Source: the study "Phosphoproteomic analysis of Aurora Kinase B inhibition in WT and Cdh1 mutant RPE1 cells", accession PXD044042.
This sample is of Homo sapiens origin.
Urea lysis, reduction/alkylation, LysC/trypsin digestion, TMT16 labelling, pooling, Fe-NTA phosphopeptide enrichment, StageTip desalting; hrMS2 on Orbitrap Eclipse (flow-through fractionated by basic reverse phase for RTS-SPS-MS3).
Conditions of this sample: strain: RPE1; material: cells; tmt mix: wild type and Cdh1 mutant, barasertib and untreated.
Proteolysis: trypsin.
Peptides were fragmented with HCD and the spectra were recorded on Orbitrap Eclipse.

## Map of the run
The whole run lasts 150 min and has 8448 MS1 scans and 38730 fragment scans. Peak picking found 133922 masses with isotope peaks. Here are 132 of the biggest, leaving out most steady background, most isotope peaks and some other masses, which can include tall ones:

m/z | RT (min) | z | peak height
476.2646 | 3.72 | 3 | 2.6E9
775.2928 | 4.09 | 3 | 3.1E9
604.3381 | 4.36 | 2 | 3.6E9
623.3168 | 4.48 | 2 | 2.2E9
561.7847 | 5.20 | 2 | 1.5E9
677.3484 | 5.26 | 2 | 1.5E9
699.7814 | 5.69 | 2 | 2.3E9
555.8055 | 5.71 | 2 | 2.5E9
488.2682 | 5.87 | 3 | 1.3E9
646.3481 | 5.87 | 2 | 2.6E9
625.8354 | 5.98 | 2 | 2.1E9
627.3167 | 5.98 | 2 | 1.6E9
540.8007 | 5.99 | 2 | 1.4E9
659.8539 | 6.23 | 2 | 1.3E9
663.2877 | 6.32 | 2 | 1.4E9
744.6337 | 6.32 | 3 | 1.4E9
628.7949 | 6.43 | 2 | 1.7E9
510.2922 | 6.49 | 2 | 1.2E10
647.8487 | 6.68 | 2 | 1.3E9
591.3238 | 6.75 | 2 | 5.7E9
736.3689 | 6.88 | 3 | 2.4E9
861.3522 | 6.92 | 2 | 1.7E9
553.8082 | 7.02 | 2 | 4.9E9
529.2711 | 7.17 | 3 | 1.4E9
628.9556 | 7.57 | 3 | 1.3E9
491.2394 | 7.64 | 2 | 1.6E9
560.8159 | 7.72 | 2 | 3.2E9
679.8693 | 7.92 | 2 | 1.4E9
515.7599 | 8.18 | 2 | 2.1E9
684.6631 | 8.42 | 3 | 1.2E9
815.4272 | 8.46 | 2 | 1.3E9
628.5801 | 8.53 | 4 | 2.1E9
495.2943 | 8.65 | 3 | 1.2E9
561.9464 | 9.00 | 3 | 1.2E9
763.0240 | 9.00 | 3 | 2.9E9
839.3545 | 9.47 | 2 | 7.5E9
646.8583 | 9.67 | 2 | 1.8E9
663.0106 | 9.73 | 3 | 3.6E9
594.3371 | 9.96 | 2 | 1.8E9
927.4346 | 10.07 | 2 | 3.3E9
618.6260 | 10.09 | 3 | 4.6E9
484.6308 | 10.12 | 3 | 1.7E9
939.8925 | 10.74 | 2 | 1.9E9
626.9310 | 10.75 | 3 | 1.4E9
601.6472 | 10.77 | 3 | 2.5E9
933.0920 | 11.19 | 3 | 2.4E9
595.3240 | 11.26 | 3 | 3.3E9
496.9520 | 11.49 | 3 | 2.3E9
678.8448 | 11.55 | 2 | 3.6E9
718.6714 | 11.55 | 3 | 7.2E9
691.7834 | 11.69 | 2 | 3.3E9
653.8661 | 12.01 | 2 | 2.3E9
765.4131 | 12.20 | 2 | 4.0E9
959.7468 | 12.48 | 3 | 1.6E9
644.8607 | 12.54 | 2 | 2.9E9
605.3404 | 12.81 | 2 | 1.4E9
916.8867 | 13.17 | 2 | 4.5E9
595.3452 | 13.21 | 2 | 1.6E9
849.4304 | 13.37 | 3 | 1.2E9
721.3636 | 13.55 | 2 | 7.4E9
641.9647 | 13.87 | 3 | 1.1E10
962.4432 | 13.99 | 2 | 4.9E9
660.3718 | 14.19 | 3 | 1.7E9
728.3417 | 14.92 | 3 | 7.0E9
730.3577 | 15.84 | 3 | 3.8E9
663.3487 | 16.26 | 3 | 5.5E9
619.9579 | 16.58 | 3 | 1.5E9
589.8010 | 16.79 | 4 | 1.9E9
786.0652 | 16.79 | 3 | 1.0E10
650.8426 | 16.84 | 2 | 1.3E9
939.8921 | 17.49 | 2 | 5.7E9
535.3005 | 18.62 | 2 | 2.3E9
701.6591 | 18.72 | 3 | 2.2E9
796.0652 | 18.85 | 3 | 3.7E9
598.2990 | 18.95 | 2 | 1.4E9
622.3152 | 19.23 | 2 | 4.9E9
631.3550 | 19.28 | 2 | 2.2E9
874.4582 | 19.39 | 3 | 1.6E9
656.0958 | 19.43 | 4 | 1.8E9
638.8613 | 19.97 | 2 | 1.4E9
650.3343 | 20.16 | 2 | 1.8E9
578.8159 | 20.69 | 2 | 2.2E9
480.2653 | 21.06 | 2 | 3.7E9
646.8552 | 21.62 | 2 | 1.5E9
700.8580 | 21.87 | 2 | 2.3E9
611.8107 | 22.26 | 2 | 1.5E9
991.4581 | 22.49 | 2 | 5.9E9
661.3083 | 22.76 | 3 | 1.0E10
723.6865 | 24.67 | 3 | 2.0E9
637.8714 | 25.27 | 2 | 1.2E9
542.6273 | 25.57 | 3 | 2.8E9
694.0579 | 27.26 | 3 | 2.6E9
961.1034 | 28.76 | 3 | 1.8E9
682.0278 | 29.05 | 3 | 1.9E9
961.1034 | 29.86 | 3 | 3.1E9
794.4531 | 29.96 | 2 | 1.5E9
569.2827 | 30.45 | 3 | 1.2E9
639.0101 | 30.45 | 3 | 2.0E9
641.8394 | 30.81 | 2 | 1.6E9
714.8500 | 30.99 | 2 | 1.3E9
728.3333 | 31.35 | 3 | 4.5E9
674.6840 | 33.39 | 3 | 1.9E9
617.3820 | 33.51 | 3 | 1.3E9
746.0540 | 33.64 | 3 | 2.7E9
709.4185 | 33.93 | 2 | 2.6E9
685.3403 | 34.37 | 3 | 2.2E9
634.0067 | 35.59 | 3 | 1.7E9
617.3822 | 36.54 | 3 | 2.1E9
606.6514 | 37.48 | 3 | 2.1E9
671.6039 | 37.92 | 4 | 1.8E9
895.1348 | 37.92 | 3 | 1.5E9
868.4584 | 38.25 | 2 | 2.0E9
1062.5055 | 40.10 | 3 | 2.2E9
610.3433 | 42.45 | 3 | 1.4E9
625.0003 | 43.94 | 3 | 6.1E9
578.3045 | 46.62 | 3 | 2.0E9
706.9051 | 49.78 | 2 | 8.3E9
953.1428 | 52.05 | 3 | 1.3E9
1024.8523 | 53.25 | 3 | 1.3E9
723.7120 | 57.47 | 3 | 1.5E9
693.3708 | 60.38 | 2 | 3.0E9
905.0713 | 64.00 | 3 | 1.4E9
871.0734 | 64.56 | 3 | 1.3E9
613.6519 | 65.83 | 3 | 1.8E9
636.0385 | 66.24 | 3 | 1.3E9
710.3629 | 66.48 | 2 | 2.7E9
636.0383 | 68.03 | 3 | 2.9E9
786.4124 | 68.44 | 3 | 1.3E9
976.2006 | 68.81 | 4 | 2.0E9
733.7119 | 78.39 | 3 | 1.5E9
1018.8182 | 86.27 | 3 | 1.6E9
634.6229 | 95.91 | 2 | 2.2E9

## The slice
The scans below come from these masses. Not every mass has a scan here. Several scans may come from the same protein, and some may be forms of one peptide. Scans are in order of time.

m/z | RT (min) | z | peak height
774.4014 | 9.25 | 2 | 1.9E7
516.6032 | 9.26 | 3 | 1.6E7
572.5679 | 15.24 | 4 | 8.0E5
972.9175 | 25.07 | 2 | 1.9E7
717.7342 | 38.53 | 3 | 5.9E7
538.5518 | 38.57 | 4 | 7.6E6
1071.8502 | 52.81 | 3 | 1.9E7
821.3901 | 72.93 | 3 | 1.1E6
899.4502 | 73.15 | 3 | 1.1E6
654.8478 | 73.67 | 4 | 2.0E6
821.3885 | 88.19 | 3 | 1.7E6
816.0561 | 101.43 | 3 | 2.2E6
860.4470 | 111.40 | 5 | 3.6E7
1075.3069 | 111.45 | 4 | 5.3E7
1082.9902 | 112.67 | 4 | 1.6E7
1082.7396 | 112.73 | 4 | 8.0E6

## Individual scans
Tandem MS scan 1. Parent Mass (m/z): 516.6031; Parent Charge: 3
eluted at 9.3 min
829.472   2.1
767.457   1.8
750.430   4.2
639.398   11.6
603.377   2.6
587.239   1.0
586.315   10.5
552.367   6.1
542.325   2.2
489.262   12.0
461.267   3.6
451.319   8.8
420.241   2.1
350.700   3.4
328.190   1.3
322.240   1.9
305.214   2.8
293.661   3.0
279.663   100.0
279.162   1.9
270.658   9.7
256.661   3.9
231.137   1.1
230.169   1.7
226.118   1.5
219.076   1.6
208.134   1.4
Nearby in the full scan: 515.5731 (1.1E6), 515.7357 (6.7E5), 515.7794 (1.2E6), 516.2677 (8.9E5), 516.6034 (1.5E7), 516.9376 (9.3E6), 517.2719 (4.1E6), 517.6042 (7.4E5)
Suggested sequence: (tmtpro)-DS(ph)PPQSTK(tmtpro) (prob. 99%)
Protein: EH domain-binding protein 1 (EHBP1, Q8NDI1)
Peak labels:
305.214 whole tag
420.241 b1
451.319 y1
489.262 b2-H3PO4
552.367 y2
586.315 b3-H3PO4
587.239 b2
639.398 y3
750.430 y4-NH3
767.457 y4

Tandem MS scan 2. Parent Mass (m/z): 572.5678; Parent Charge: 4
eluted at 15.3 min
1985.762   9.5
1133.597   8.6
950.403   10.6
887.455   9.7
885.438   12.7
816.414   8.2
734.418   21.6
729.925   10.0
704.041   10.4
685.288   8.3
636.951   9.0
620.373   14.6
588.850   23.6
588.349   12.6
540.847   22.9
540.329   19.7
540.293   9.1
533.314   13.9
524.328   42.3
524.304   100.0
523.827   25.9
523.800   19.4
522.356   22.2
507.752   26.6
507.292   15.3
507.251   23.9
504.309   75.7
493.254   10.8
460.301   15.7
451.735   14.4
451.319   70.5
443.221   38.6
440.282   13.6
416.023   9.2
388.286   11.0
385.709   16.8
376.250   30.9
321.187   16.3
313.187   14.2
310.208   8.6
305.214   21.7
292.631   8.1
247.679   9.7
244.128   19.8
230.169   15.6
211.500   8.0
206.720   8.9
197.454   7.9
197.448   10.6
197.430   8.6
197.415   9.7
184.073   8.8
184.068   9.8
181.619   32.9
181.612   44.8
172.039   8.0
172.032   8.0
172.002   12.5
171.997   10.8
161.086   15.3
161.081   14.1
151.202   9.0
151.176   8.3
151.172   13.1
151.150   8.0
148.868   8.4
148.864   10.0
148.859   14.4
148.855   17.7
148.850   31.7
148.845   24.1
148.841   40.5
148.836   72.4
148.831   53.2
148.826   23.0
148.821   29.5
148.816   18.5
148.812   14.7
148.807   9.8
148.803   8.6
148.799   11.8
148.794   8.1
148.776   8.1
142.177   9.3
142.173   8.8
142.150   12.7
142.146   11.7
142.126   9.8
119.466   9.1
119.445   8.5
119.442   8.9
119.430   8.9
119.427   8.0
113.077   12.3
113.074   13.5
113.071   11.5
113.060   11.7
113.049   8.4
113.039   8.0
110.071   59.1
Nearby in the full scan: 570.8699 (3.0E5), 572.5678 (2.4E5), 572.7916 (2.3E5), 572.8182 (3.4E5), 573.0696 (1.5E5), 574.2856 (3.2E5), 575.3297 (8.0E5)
Suggested sequence: no reliable match

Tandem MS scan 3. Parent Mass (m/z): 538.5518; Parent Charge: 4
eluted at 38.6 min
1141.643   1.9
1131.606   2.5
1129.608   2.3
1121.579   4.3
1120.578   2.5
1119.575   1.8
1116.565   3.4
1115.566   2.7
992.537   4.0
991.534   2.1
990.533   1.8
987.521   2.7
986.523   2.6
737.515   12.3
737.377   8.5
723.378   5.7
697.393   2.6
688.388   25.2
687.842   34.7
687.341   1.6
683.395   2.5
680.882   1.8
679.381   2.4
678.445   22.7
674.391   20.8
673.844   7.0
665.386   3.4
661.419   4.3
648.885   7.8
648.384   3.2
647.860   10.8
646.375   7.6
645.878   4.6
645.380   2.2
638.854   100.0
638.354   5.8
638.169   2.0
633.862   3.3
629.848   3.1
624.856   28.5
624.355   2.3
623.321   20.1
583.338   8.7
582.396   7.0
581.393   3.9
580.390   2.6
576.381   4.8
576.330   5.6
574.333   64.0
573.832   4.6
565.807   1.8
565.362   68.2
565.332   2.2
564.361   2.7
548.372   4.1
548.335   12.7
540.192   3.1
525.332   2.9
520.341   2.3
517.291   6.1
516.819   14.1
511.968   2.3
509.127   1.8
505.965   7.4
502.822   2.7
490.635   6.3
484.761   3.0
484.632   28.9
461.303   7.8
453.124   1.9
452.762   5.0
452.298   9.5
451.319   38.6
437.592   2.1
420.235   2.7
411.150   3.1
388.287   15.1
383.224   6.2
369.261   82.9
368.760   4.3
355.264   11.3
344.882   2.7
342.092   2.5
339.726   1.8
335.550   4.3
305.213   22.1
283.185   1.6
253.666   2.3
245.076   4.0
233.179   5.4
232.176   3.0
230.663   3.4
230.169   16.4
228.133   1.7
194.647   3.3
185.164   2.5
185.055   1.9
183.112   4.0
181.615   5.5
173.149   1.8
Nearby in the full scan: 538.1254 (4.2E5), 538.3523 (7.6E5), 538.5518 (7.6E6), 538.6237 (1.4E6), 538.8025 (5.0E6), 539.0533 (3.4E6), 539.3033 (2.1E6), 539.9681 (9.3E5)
Suggested sequence: (tmtpro)-K(tmtpro)PS(ph)EDEVLNK(tmtpro) (prob. 99%)
Protein: EH domain-binding protein 1 (EHBP1, Q8NDI1)
Peak labels:
228.133 internal-LN
245.076 internal-ED
283.185 y2(2+)
305.213 whole tag
339.726 y3(2+)
369.261 b1(2+)
451.319 y1
452.298 b3-H3PO4(2+)
509.127 internal-PS(ph)ED
516.819 b4-H3PO4(2+)
548.335 y2-NH3
565.362 y2
565.807 b4(2+)
574.333 b5-H3PO4(2+)
623.321 b5(2+)
638.169 internal-PS(ph)EDE
638.854 b6-H3PO4(2+)
661.419 y3-NH3
678.445 y3
687.842 b6(2+)
688.388 b7-H3PO4(2+)
737.377 b7(2+)
737.515 b1

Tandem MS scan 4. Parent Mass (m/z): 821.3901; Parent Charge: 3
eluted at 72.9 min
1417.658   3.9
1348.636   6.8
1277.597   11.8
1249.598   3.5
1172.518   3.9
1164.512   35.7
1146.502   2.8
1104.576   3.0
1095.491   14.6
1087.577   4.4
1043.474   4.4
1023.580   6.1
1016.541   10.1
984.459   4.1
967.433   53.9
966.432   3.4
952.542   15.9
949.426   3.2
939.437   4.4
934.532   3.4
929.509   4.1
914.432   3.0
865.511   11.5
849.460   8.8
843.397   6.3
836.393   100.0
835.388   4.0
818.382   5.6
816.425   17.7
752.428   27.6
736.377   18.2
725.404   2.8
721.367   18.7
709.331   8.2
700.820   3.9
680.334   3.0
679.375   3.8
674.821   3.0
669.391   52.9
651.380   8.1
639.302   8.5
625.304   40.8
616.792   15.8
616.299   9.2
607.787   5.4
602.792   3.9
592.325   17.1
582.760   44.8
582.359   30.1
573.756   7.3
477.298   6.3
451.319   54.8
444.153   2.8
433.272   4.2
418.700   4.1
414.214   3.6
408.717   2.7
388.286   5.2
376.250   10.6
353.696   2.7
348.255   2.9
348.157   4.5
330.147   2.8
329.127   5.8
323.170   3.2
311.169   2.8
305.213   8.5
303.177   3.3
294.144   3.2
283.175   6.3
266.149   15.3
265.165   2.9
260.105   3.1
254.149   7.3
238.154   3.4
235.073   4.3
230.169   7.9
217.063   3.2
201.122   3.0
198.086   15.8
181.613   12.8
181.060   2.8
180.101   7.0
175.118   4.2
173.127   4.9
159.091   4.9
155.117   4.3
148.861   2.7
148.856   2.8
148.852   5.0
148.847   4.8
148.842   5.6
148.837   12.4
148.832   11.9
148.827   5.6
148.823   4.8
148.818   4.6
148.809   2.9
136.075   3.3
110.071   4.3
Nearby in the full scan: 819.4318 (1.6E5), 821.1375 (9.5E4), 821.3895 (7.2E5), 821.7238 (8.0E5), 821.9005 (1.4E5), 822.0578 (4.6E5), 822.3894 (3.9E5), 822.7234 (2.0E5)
Suggested sequence: (tmtpro)-ATDEDMQS(ph)LASLM(ox)SMK(tmtpro) (prob. 99%)
Protein: EH domain-binding protein 1 (EHBP1, Q8NDI1)
Peak labels:
173.127 internal-SL-CO
201.122 internal-SL
217.063 internal-M(ox)S-H2O
235.073 internal-M(ox)S
260.105 internal-MQ
305.213 whole tag
330.147 internal-SLM(ox)-H2O
348.157 internal-SLM(ox)
348.255 a1
376.250 b1
408.717 y4(2+)
451.319 y1
477.298 b2
582.359 y2
592.325 b3
651.380 y3-H2O
669.391 y3
721.367 b4
752.428 y4-CH4SO
816.425 y4
818.382 b5-H2O
836.393 b5
865.511 y5-CH4SO
929.509 y5
939.437 a6
949.426 b6-H2O
952.542 y6-CH4SO
967.433 b6
1016.541 y6
1023.580 y7-CH4SO
1087.577 y7
1095.491 b7
1164.512 b8-H3PO4
1277.597 b9-H3PO4
1348.636 b10-H3PO4

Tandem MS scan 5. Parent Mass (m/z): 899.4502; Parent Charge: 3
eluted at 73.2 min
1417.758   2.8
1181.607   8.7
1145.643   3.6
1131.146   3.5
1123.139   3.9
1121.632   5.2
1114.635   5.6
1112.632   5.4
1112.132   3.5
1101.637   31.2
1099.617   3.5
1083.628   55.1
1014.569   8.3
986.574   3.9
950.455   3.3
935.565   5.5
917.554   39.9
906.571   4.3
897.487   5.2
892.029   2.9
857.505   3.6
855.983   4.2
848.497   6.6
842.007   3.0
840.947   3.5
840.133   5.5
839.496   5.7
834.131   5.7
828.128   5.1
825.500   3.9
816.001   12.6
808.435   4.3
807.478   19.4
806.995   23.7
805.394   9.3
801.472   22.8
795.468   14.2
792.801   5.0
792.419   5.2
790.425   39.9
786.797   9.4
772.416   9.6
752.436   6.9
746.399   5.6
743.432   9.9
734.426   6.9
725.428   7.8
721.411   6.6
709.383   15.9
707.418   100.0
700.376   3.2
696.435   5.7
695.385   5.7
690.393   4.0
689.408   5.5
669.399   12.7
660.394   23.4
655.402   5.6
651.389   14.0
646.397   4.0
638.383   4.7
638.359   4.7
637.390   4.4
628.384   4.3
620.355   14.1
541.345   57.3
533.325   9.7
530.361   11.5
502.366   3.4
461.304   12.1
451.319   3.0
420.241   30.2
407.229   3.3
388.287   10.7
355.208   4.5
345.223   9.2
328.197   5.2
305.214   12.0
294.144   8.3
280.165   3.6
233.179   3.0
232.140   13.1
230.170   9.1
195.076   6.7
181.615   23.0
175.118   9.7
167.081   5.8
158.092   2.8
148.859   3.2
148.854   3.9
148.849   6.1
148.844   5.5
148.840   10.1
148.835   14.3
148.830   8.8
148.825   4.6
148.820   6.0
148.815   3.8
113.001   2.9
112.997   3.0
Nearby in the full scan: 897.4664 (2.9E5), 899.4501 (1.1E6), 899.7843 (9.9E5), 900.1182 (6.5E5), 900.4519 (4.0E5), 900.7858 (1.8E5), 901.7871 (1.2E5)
Suggested sequence: unidentified

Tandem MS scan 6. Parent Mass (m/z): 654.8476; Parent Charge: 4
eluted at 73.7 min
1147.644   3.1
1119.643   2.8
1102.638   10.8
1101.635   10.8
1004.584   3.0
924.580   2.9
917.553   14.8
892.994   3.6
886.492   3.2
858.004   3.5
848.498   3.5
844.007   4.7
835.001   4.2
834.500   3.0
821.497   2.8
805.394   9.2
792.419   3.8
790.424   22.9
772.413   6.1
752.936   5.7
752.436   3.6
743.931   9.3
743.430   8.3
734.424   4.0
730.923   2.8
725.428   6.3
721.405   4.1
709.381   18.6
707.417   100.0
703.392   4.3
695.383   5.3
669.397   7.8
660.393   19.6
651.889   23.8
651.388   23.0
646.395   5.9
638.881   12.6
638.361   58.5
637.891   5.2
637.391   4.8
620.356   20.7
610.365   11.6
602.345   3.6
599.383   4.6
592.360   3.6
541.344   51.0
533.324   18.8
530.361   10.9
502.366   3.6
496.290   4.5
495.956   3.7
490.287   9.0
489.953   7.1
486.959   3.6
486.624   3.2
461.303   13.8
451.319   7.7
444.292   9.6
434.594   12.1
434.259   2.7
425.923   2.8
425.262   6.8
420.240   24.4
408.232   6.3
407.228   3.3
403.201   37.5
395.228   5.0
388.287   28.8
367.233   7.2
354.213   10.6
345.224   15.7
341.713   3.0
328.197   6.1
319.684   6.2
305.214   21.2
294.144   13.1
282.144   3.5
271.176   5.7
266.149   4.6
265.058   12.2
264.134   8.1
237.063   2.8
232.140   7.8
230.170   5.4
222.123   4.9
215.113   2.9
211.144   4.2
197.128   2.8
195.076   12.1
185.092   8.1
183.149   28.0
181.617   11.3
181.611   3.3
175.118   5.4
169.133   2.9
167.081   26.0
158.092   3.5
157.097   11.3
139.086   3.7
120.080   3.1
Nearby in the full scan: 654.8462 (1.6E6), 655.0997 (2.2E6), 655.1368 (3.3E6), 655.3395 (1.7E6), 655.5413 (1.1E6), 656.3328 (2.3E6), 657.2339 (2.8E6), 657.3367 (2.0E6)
Suggested sequence: (tmtpro)-DLSTS(ph)PK(tmtpro)PSPIPS(ph)PVLGR (prob. 98%)
Protein: EH domain-binding protein 1 (EHBP1, Q8NDI1)
Peak labels:
157.097 internal-PS-CO
158.092 y1-NH3
167.081 internal-PS-H2O
169.133 internal-PV-CO
175.118 y1
183.149 internal-PI-CO
185.092 internal-PS
197.128 internal-PV
211.144 internal-PI
215.113 y2-NH3
232.140 y2
237.063 internal-S(ph)P-CO
264.134 internal-PSP-H2O
265.058 internal-S(ph)P
271.176 y5(2+)
282.144 internal-PSP
305.214 whole tag
328.197 y3-NH3
345.224 y3
354.213 y7-H3PO4(2+)
367.233 internal-PVLG
395.228 internal-PSPI
403.201 y7(2+)
420.240 b1
444.292 y4
502.366 internal-PK(tmtpro)-CO
530.361 internal-PK(tmtpro)
533.324 b2
541.344 y5
592.360 a3
602.345 b3-H2O
610.365 y6-H3PO4
620.356 b3
660.393 b7-H3PO4(2+)
703.392 b4-H2O
707.417 y7-H3PO4
709.381 b7(2+)
721.405 b4
752.436 b9-H3PO4(2+)
752.936 b9-H3PO4(2+)+i
790.424 b5-H3PO4
792.419 b9-H2O(2+)
805.394 y7
917.553 y9-H3PO4
924.580 internal-PK(tmtpro)PSPI
1004.584 y10-H3PO4
1101.635 y11-H3PO4
1102.638 y11-H3PO4+i

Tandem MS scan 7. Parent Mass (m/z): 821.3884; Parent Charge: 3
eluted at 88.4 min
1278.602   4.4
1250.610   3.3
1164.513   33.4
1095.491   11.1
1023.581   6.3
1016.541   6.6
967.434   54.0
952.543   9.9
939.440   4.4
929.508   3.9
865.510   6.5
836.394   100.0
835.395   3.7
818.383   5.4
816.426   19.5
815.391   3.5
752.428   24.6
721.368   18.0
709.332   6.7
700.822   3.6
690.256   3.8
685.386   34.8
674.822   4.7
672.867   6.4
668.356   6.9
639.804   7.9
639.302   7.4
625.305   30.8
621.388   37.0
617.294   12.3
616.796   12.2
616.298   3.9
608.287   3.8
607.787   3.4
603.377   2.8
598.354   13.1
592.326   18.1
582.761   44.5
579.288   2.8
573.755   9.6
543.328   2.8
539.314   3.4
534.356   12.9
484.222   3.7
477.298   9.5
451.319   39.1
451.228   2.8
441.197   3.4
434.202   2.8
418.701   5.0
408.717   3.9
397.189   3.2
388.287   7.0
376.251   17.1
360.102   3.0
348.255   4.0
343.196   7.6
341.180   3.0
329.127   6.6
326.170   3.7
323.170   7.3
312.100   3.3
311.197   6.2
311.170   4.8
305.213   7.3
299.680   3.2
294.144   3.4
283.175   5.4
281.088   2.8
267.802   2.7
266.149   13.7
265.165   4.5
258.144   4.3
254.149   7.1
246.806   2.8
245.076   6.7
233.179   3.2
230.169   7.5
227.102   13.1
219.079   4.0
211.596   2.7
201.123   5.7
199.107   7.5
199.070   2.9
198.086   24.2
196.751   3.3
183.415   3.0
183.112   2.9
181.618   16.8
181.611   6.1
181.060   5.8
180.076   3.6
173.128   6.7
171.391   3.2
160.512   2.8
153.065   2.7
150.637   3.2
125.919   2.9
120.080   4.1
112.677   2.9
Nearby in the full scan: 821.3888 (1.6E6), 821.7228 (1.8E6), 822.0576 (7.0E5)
Same precursor as scan 4, but 15 min later. A modification may sit on another residue here, which would move the fragments between the two sites. Recurring here: that scan's b5, b6, b7, y1, y4, y4(2+), y5 and y6.
Suggested sequence: (tmtpro)-ATDEDMQS(ph)LASLMSM(ox)K(tmtpro) (prob. 99%)
Protein: EH domain-binding protein 1 (EHBP1, Q8NDI1)
Peak labels:
173.128 internal-SL-CO
183.112 internal-SL-H2O
201.123 internal-SL
219.079 internal-MS
245.076 internal-DE
281.088 internal-S(ph)L
299.680 y2(2+)
305.213 whole tag
311.197 y3-CH4SO(2+)
343.196 y3(2+)
348.255 a1
360.102 internal-DED
376.251 b1
408.717 y4(2+)
451.319 y1
477.298 b2
534.356 y2-CH4SO
592.326 b3
598.354 y2
621.388 y3-CH4SO
668.356 y3-NH3
685.386 y3
721.368 b4
752.428 y4-CH4SO
816.426 y4
818.383 b5-H2O
836.394 b5
865.510 y5-CH4SO
929.508 y5
939.440 a6
952.543 y6-CH4SO
967.434 b6
1016.541 y6
1023.581 y7-CH4SO
1095.491 b7
1164.513 b8-H3PO4

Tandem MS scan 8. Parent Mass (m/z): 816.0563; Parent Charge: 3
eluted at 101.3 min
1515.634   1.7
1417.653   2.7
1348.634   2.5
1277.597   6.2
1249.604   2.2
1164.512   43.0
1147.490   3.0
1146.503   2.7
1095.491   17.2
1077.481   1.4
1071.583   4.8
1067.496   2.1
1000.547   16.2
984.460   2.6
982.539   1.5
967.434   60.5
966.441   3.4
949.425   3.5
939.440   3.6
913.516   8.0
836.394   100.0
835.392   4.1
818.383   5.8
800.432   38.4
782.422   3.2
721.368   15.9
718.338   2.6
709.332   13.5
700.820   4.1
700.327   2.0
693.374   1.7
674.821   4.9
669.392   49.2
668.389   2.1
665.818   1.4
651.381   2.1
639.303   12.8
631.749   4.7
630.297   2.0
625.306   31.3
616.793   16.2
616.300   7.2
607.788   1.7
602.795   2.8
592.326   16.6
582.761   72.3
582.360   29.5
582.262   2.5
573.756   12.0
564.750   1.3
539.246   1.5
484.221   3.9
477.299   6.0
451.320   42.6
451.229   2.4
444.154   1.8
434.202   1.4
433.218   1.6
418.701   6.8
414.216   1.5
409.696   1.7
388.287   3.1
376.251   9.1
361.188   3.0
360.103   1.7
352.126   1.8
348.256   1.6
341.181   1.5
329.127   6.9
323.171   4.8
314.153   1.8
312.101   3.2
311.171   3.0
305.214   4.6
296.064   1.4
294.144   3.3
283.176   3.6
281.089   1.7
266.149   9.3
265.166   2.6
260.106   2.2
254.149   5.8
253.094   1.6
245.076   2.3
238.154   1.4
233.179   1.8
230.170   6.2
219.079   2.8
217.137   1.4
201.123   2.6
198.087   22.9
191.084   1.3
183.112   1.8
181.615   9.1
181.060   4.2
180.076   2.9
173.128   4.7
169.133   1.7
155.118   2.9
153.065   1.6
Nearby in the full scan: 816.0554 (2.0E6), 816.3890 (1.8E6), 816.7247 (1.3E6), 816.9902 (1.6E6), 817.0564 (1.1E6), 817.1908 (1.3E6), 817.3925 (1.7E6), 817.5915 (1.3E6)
Relative to scan 7, this peptide measures about 16.00 Da lighter. Shared peaks include that scan's b1, b2, b3, b4, b5, b6, b7 and y1. Shifted by that mass: that scan's y2 to 582.360, y3 to 669.392, y4 to 800.432, y5 to 913.516, y6 to 1000.547.
Suggested sequence: (tmtpro)-ATDEDMQS(ph)LASLMSMK(tmtpro) (prob. 99%)
Protein: EH domain-binding protein 1 (EHBP1, Q8NDI1)
Peak labels:
173.128 internal-SL-CO
183.112 internal-SL-H2O
191.084 internal-MS-CO
201.123 internal-SL
219.079 internal-MS
245.076 internal-DE
253.094 internal-S(ph)L-CO
260.106 internal-MQ
281.089 internal-S(ph)L
296.064 internal-QS(ph)
305.214 whole tag
348.256 a1
352.126 internal-S(ph)LA
360.103 internal-DED
376.251 b1
451.320 y1
477.299 b2
582.360 y2
592.326 b3
651.381 y3-H2O
669.392 y3
693.374 a4
721.368 b4
782.422 y4-H2O
800.432 y4
818.383 b5-H2O
836.394 b5
913.516 y5
939.440 a6
949.425 b6-H2O
967.434 b6
982.539 y6-H2O
1000.547 y6
1067.496 a7
1071.583 y7
1077.481 b7-H2O
1095.491 b7
1164.512 b8-H3PO4
1277.597 b9-H3PO4
1348.634 b10-H3PO4
1515.634 b11-H2O

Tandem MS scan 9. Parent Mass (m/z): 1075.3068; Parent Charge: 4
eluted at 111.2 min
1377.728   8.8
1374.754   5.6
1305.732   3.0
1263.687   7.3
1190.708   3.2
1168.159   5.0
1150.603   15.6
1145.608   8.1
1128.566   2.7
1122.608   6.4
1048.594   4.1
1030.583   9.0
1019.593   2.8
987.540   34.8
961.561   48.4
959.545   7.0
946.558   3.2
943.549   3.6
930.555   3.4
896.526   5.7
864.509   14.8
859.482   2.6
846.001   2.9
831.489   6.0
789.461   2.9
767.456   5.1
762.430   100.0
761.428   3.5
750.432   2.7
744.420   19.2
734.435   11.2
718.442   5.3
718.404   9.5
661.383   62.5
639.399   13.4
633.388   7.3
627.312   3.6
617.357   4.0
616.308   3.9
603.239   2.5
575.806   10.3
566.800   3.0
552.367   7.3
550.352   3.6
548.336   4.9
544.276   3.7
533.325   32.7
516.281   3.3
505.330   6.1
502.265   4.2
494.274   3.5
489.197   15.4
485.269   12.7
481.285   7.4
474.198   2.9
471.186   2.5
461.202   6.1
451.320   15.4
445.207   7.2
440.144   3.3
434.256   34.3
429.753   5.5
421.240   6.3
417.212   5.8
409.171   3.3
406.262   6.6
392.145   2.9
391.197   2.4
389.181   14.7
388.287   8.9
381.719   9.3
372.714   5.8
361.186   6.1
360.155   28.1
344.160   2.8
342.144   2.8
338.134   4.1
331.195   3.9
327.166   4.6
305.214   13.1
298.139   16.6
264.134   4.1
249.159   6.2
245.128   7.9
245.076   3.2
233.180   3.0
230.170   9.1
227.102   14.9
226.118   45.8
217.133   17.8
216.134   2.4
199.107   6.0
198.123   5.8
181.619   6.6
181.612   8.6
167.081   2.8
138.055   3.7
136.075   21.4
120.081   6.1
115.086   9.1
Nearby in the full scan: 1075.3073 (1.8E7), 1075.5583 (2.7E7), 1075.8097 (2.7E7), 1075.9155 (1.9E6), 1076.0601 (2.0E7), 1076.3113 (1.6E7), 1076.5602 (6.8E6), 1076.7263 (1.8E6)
Relative to scan 1, this peptide measures about 2750.41 Da heavier. The peaks in common include that scan's y1, y2, y3 and y4.
Suggested sequence: (tmtpro)-EVQTPQYLNPFDEPEAFVTIK(tmtpro)DS(ph)PPQSTK(tmtpro) (prob. 99%)
Protein: EH domain-binding protein 1 (EHBP1, Q8NDI1)
Peak labels:
120.081 imm. F
136.075 imm. Y
198.123 internal-PQ-CO
199.107 internal-TP
217.133 internal-PF-CO
226.118 internal-PQ
227.102 internal-EP
245.076 internal-DE
245.128 internal-PF
298.139 internal-PEA
305.214 whole tag
327.166 internal-QTP
360.155 internal-PFD
389.181 internal-PQY
391.197 internal-YLN
392.145 internal-FDE
406.262 a1
434.256 b1
445.207 internal-PEAF
451.320 y1
474.198 internal-NPFD
481.285 y6(2+)
489.197 internal-PFDE
502.265 internal-PQYL
505.330 a2
533.325 b2
544.276 internal-PEAFV
548.336 internal-K(tmtpro)D
552.367 y2
616.308 internal-PQYLN
633.388 a3
639.399 y3
661.383 b3
734.435 a4
744.420 b4-H2O
750.432 y4-NH3
762.430 b4
767.456 y4
789.461 y9-H3PO4(2+)
831.489 a5
846.001 y10-H3PO4(2+)
859.482 b5
864.509 y5
896.526 y11-H3PO4(2+)
943.549 y6-H2O
959.545 a6
961.561 y6
987.540 b6
1019.593 y13-H3PO4(2+)
1030.583 y7-H3PO4
1122.608 a7
1128.566 y7
1145.608 y8-H3PO4
1150.603 b7
1168.159 y16-H3PO4(2+)
1263.687 b8
1377.728 b9

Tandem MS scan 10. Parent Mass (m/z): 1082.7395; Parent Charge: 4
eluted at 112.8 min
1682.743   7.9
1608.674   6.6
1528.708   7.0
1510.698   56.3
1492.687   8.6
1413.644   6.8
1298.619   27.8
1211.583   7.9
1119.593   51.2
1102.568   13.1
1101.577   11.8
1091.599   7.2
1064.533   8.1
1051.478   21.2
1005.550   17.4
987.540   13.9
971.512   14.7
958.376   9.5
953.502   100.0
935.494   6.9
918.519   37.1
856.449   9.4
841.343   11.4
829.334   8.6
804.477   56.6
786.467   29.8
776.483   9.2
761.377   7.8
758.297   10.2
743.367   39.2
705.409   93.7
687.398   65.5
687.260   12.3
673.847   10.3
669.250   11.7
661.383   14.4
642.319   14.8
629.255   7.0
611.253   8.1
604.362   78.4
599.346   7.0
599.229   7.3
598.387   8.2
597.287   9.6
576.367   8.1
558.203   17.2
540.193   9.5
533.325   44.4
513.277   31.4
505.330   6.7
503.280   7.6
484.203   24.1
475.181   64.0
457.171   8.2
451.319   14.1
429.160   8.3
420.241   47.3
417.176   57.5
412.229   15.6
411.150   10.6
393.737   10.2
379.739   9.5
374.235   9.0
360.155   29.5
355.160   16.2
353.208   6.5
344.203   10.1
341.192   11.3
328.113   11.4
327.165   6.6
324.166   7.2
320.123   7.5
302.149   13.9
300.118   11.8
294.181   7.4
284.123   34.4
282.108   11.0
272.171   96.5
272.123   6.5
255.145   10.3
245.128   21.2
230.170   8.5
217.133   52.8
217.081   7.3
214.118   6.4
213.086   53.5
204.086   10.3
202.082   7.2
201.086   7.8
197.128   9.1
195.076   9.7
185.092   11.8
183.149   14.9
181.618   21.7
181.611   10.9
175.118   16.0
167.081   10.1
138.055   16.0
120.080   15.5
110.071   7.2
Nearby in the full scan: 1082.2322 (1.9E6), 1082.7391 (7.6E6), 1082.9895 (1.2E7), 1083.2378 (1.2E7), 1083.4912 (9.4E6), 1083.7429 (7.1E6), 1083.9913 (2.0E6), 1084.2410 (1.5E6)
Suggested sequence: (tmtpro)-DLATVNSNPFDDPDAAELNPFGDPDSEEPITETAS(ph)PR (prob. 99%)
Protein: EH domain-binding protein 1 (EHBP1, Q8NDI1)
Peak labels:
120.080 imm. F
175.118 y1
185.092 internal-DP-CO
201.086 internal-AE
202.082 internal-NS
213.086 internal-DP
214.118 internal-VN
217.081 internal-SE
217.133 internal-PF-CO
245.128 internal-PF
255.145 y2-NH3
272.123 internal-AAE
272.171 y2
282.108 internal-PDS-H2O
284.123 internal-PDA
300.118 internal-PDS
302.149 internal-PFG
320.123 internal-FGD
328.113 internal-DDP
341.192 y3-H3PO4
355.160 internal-PDAA
360.155 internal-PFD
412.229 y4-H3PO4
417.176 internal-PFGD
420.241 b1
429.160 internal-PDSE
475.181 internal-PFDD
484.203 internal-PDAAE
505.330 a2
513.277 y5-H3PO4
533.325 b2
558.203 internal-PDSEE
576.367 a3
597.287 internal-PDAAEL
604.362 b3
611.253 y5
629.255 internal-PFGDPD
642.319 y6-H3PO4
687.260 internal-PFDDPD
687.398 b4-H2O
705.409 b4
743.367 y7-H3PO4
776.483 a5
786.467 b5-H2O
804.477 b5
841.343 y7
856.449 y8-H3PO4
918.519 b6
953.502 y9-H3PO4
987.540 b7-H2O
1005.550 b7
1051.478 y9
1091.599 a8
1101.577 b8-H2O
1102.568 b8-NH3
1119.593 b8
1211.583 y11-H3PO4
1298.619 y12-H3PO4
1413.644 y13-H3PO4
1510.698 y14-H3PO4
1608.674 y14
1682.743 y16-H3PO4

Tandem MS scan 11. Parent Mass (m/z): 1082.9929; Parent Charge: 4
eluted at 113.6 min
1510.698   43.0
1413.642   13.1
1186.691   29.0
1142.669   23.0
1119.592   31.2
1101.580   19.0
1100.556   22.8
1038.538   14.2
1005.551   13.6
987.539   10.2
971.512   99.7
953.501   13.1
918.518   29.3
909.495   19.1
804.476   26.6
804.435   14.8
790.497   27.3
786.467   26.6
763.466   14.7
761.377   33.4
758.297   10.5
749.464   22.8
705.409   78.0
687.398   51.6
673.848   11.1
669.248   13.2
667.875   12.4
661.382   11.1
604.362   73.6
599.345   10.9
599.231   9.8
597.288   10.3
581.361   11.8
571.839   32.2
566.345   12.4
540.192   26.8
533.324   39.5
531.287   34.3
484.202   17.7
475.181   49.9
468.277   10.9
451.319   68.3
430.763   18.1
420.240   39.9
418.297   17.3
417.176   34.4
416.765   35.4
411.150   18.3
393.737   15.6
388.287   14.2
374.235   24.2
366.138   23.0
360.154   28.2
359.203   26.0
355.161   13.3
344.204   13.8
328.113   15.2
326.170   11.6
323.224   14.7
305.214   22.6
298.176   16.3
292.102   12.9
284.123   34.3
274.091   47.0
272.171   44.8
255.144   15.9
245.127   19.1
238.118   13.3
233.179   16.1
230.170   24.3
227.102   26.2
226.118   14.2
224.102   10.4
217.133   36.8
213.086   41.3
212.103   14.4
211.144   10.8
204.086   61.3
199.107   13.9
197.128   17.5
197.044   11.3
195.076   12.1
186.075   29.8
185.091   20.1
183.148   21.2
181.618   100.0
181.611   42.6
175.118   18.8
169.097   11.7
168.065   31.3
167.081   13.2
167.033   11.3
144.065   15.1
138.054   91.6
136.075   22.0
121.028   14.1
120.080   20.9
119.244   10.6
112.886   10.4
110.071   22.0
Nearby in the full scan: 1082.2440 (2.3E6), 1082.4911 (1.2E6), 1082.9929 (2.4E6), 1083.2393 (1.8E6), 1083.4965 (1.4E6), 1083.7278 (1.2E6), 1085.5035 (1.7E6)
Suggested sequence: (tmtpro)-DLATVNSNPFDDPDAAELNPFGDPDS(ph)EEPITETASPR via the M+1 peak (prob. 85%)
Protein: EH domain-binding protein 1 (EHBP1, Q8NDI1)
Peak labels:
120.080 imm. F
175.118 y1
255.144 y2-NH3
272.171 y2
284.123 internal-PDA
305.214 whole tag
328.113 internal-DDP
355.161 internal-PDAA
359.203 y3
360.154 internal-PFD
417.176 internal-PFGD
420.240 b1
475.181 internal-PFDD
484.202 internal-PDAAE
531.287 y5
533.324 b2
597.288 internal-PDAAEL
604.362 b3
687.398 b4-H2O
705.409 b4
761.377 y7
786.467 b5-H2O
804.476 b5
918.518 b6
953.501 y9-H2O
971.512 y9
987.539 b7-H2O
1005.551 b7
1100.556 y10
1101.580 b8-H2O
1119.592 b8
1413.642 y13-H3PO4
1510.698 y14-H3PO4

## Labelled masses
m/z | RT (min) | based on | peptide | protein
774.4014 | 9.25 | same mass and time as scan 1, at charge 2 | (tmtpro)-DS(ph)PPQSTK(tmtpro) | EHBP1
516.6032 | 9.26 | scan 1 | (tmtpro)-DS(ph)PPQSTK(tmtpro) | EHBP1
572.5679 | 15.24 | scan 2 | unknown | -
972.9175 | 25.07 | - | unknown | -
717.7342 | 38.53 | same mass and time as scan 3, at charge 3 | (tmtpro)-K(tmtpro)PS(ph)EDEVLNK(tmtpro) | EHBP1
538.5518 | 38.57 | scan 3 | (tmtpro)-K(tmtpro)PS(ph)EDEVLNK(tmtpro) | EHBP1
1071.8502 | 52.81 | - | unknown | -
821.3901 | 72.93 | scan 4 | (tmtpro)-ATDEDMQS(ph)LASLM(ox)SMK(tmtpro) | EHBP1
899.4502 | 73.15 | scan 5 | unknown | -
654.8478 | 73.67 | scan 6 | (tmtpro)-DLSTS(ph)PK(tmtpro)PSPIPS(ph)PVLGR | EHBP1
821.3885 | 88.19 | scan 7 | (tmtpro)-ATDEDMQS(ph)LASLMSM(ox)K(tmtpro) | EHBP1
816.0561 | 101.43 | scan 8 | (tmtpro)-ATDEDMQS(ph)LASLMSMK(tmtpro) | EHBP1
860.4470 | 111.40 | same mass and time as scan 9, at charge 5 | (tmtpro)-EVQTPQYLNPFDEPEAFVTIK(tmtpro)DS(ph)PPQSTK(tmtpro) | EHBP1
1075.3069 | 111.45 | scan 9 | (tmtpro)-EVQTPQYLNPFDEPEAFVTIK(tmtpro)DS(ph)PPQSTK(tmtpro) | EHBP1
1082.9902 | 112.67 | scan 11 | (tmtpro)-DLATVNSNPFDDPDAAELNPFGDPDS(ph)EEPITETASPR via the M+1 peak | EHBP1
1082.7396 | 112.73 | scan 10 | (tmtpro)-DLATVNSNPFDDPDAAELNPFGDPDSEEPITETAS(ph)PR | EHBP1

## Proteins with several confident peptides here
- Scans 1, 3, 4, 6, 7, 8, 9, 10 and 11: 6 peptides of EH domain-binding protein 1 (EHBP1, Q8NDI1). These scans cover residues 164-179, 261-297, 313-341, 424-441 and 1056-1065 of its 1231 residues.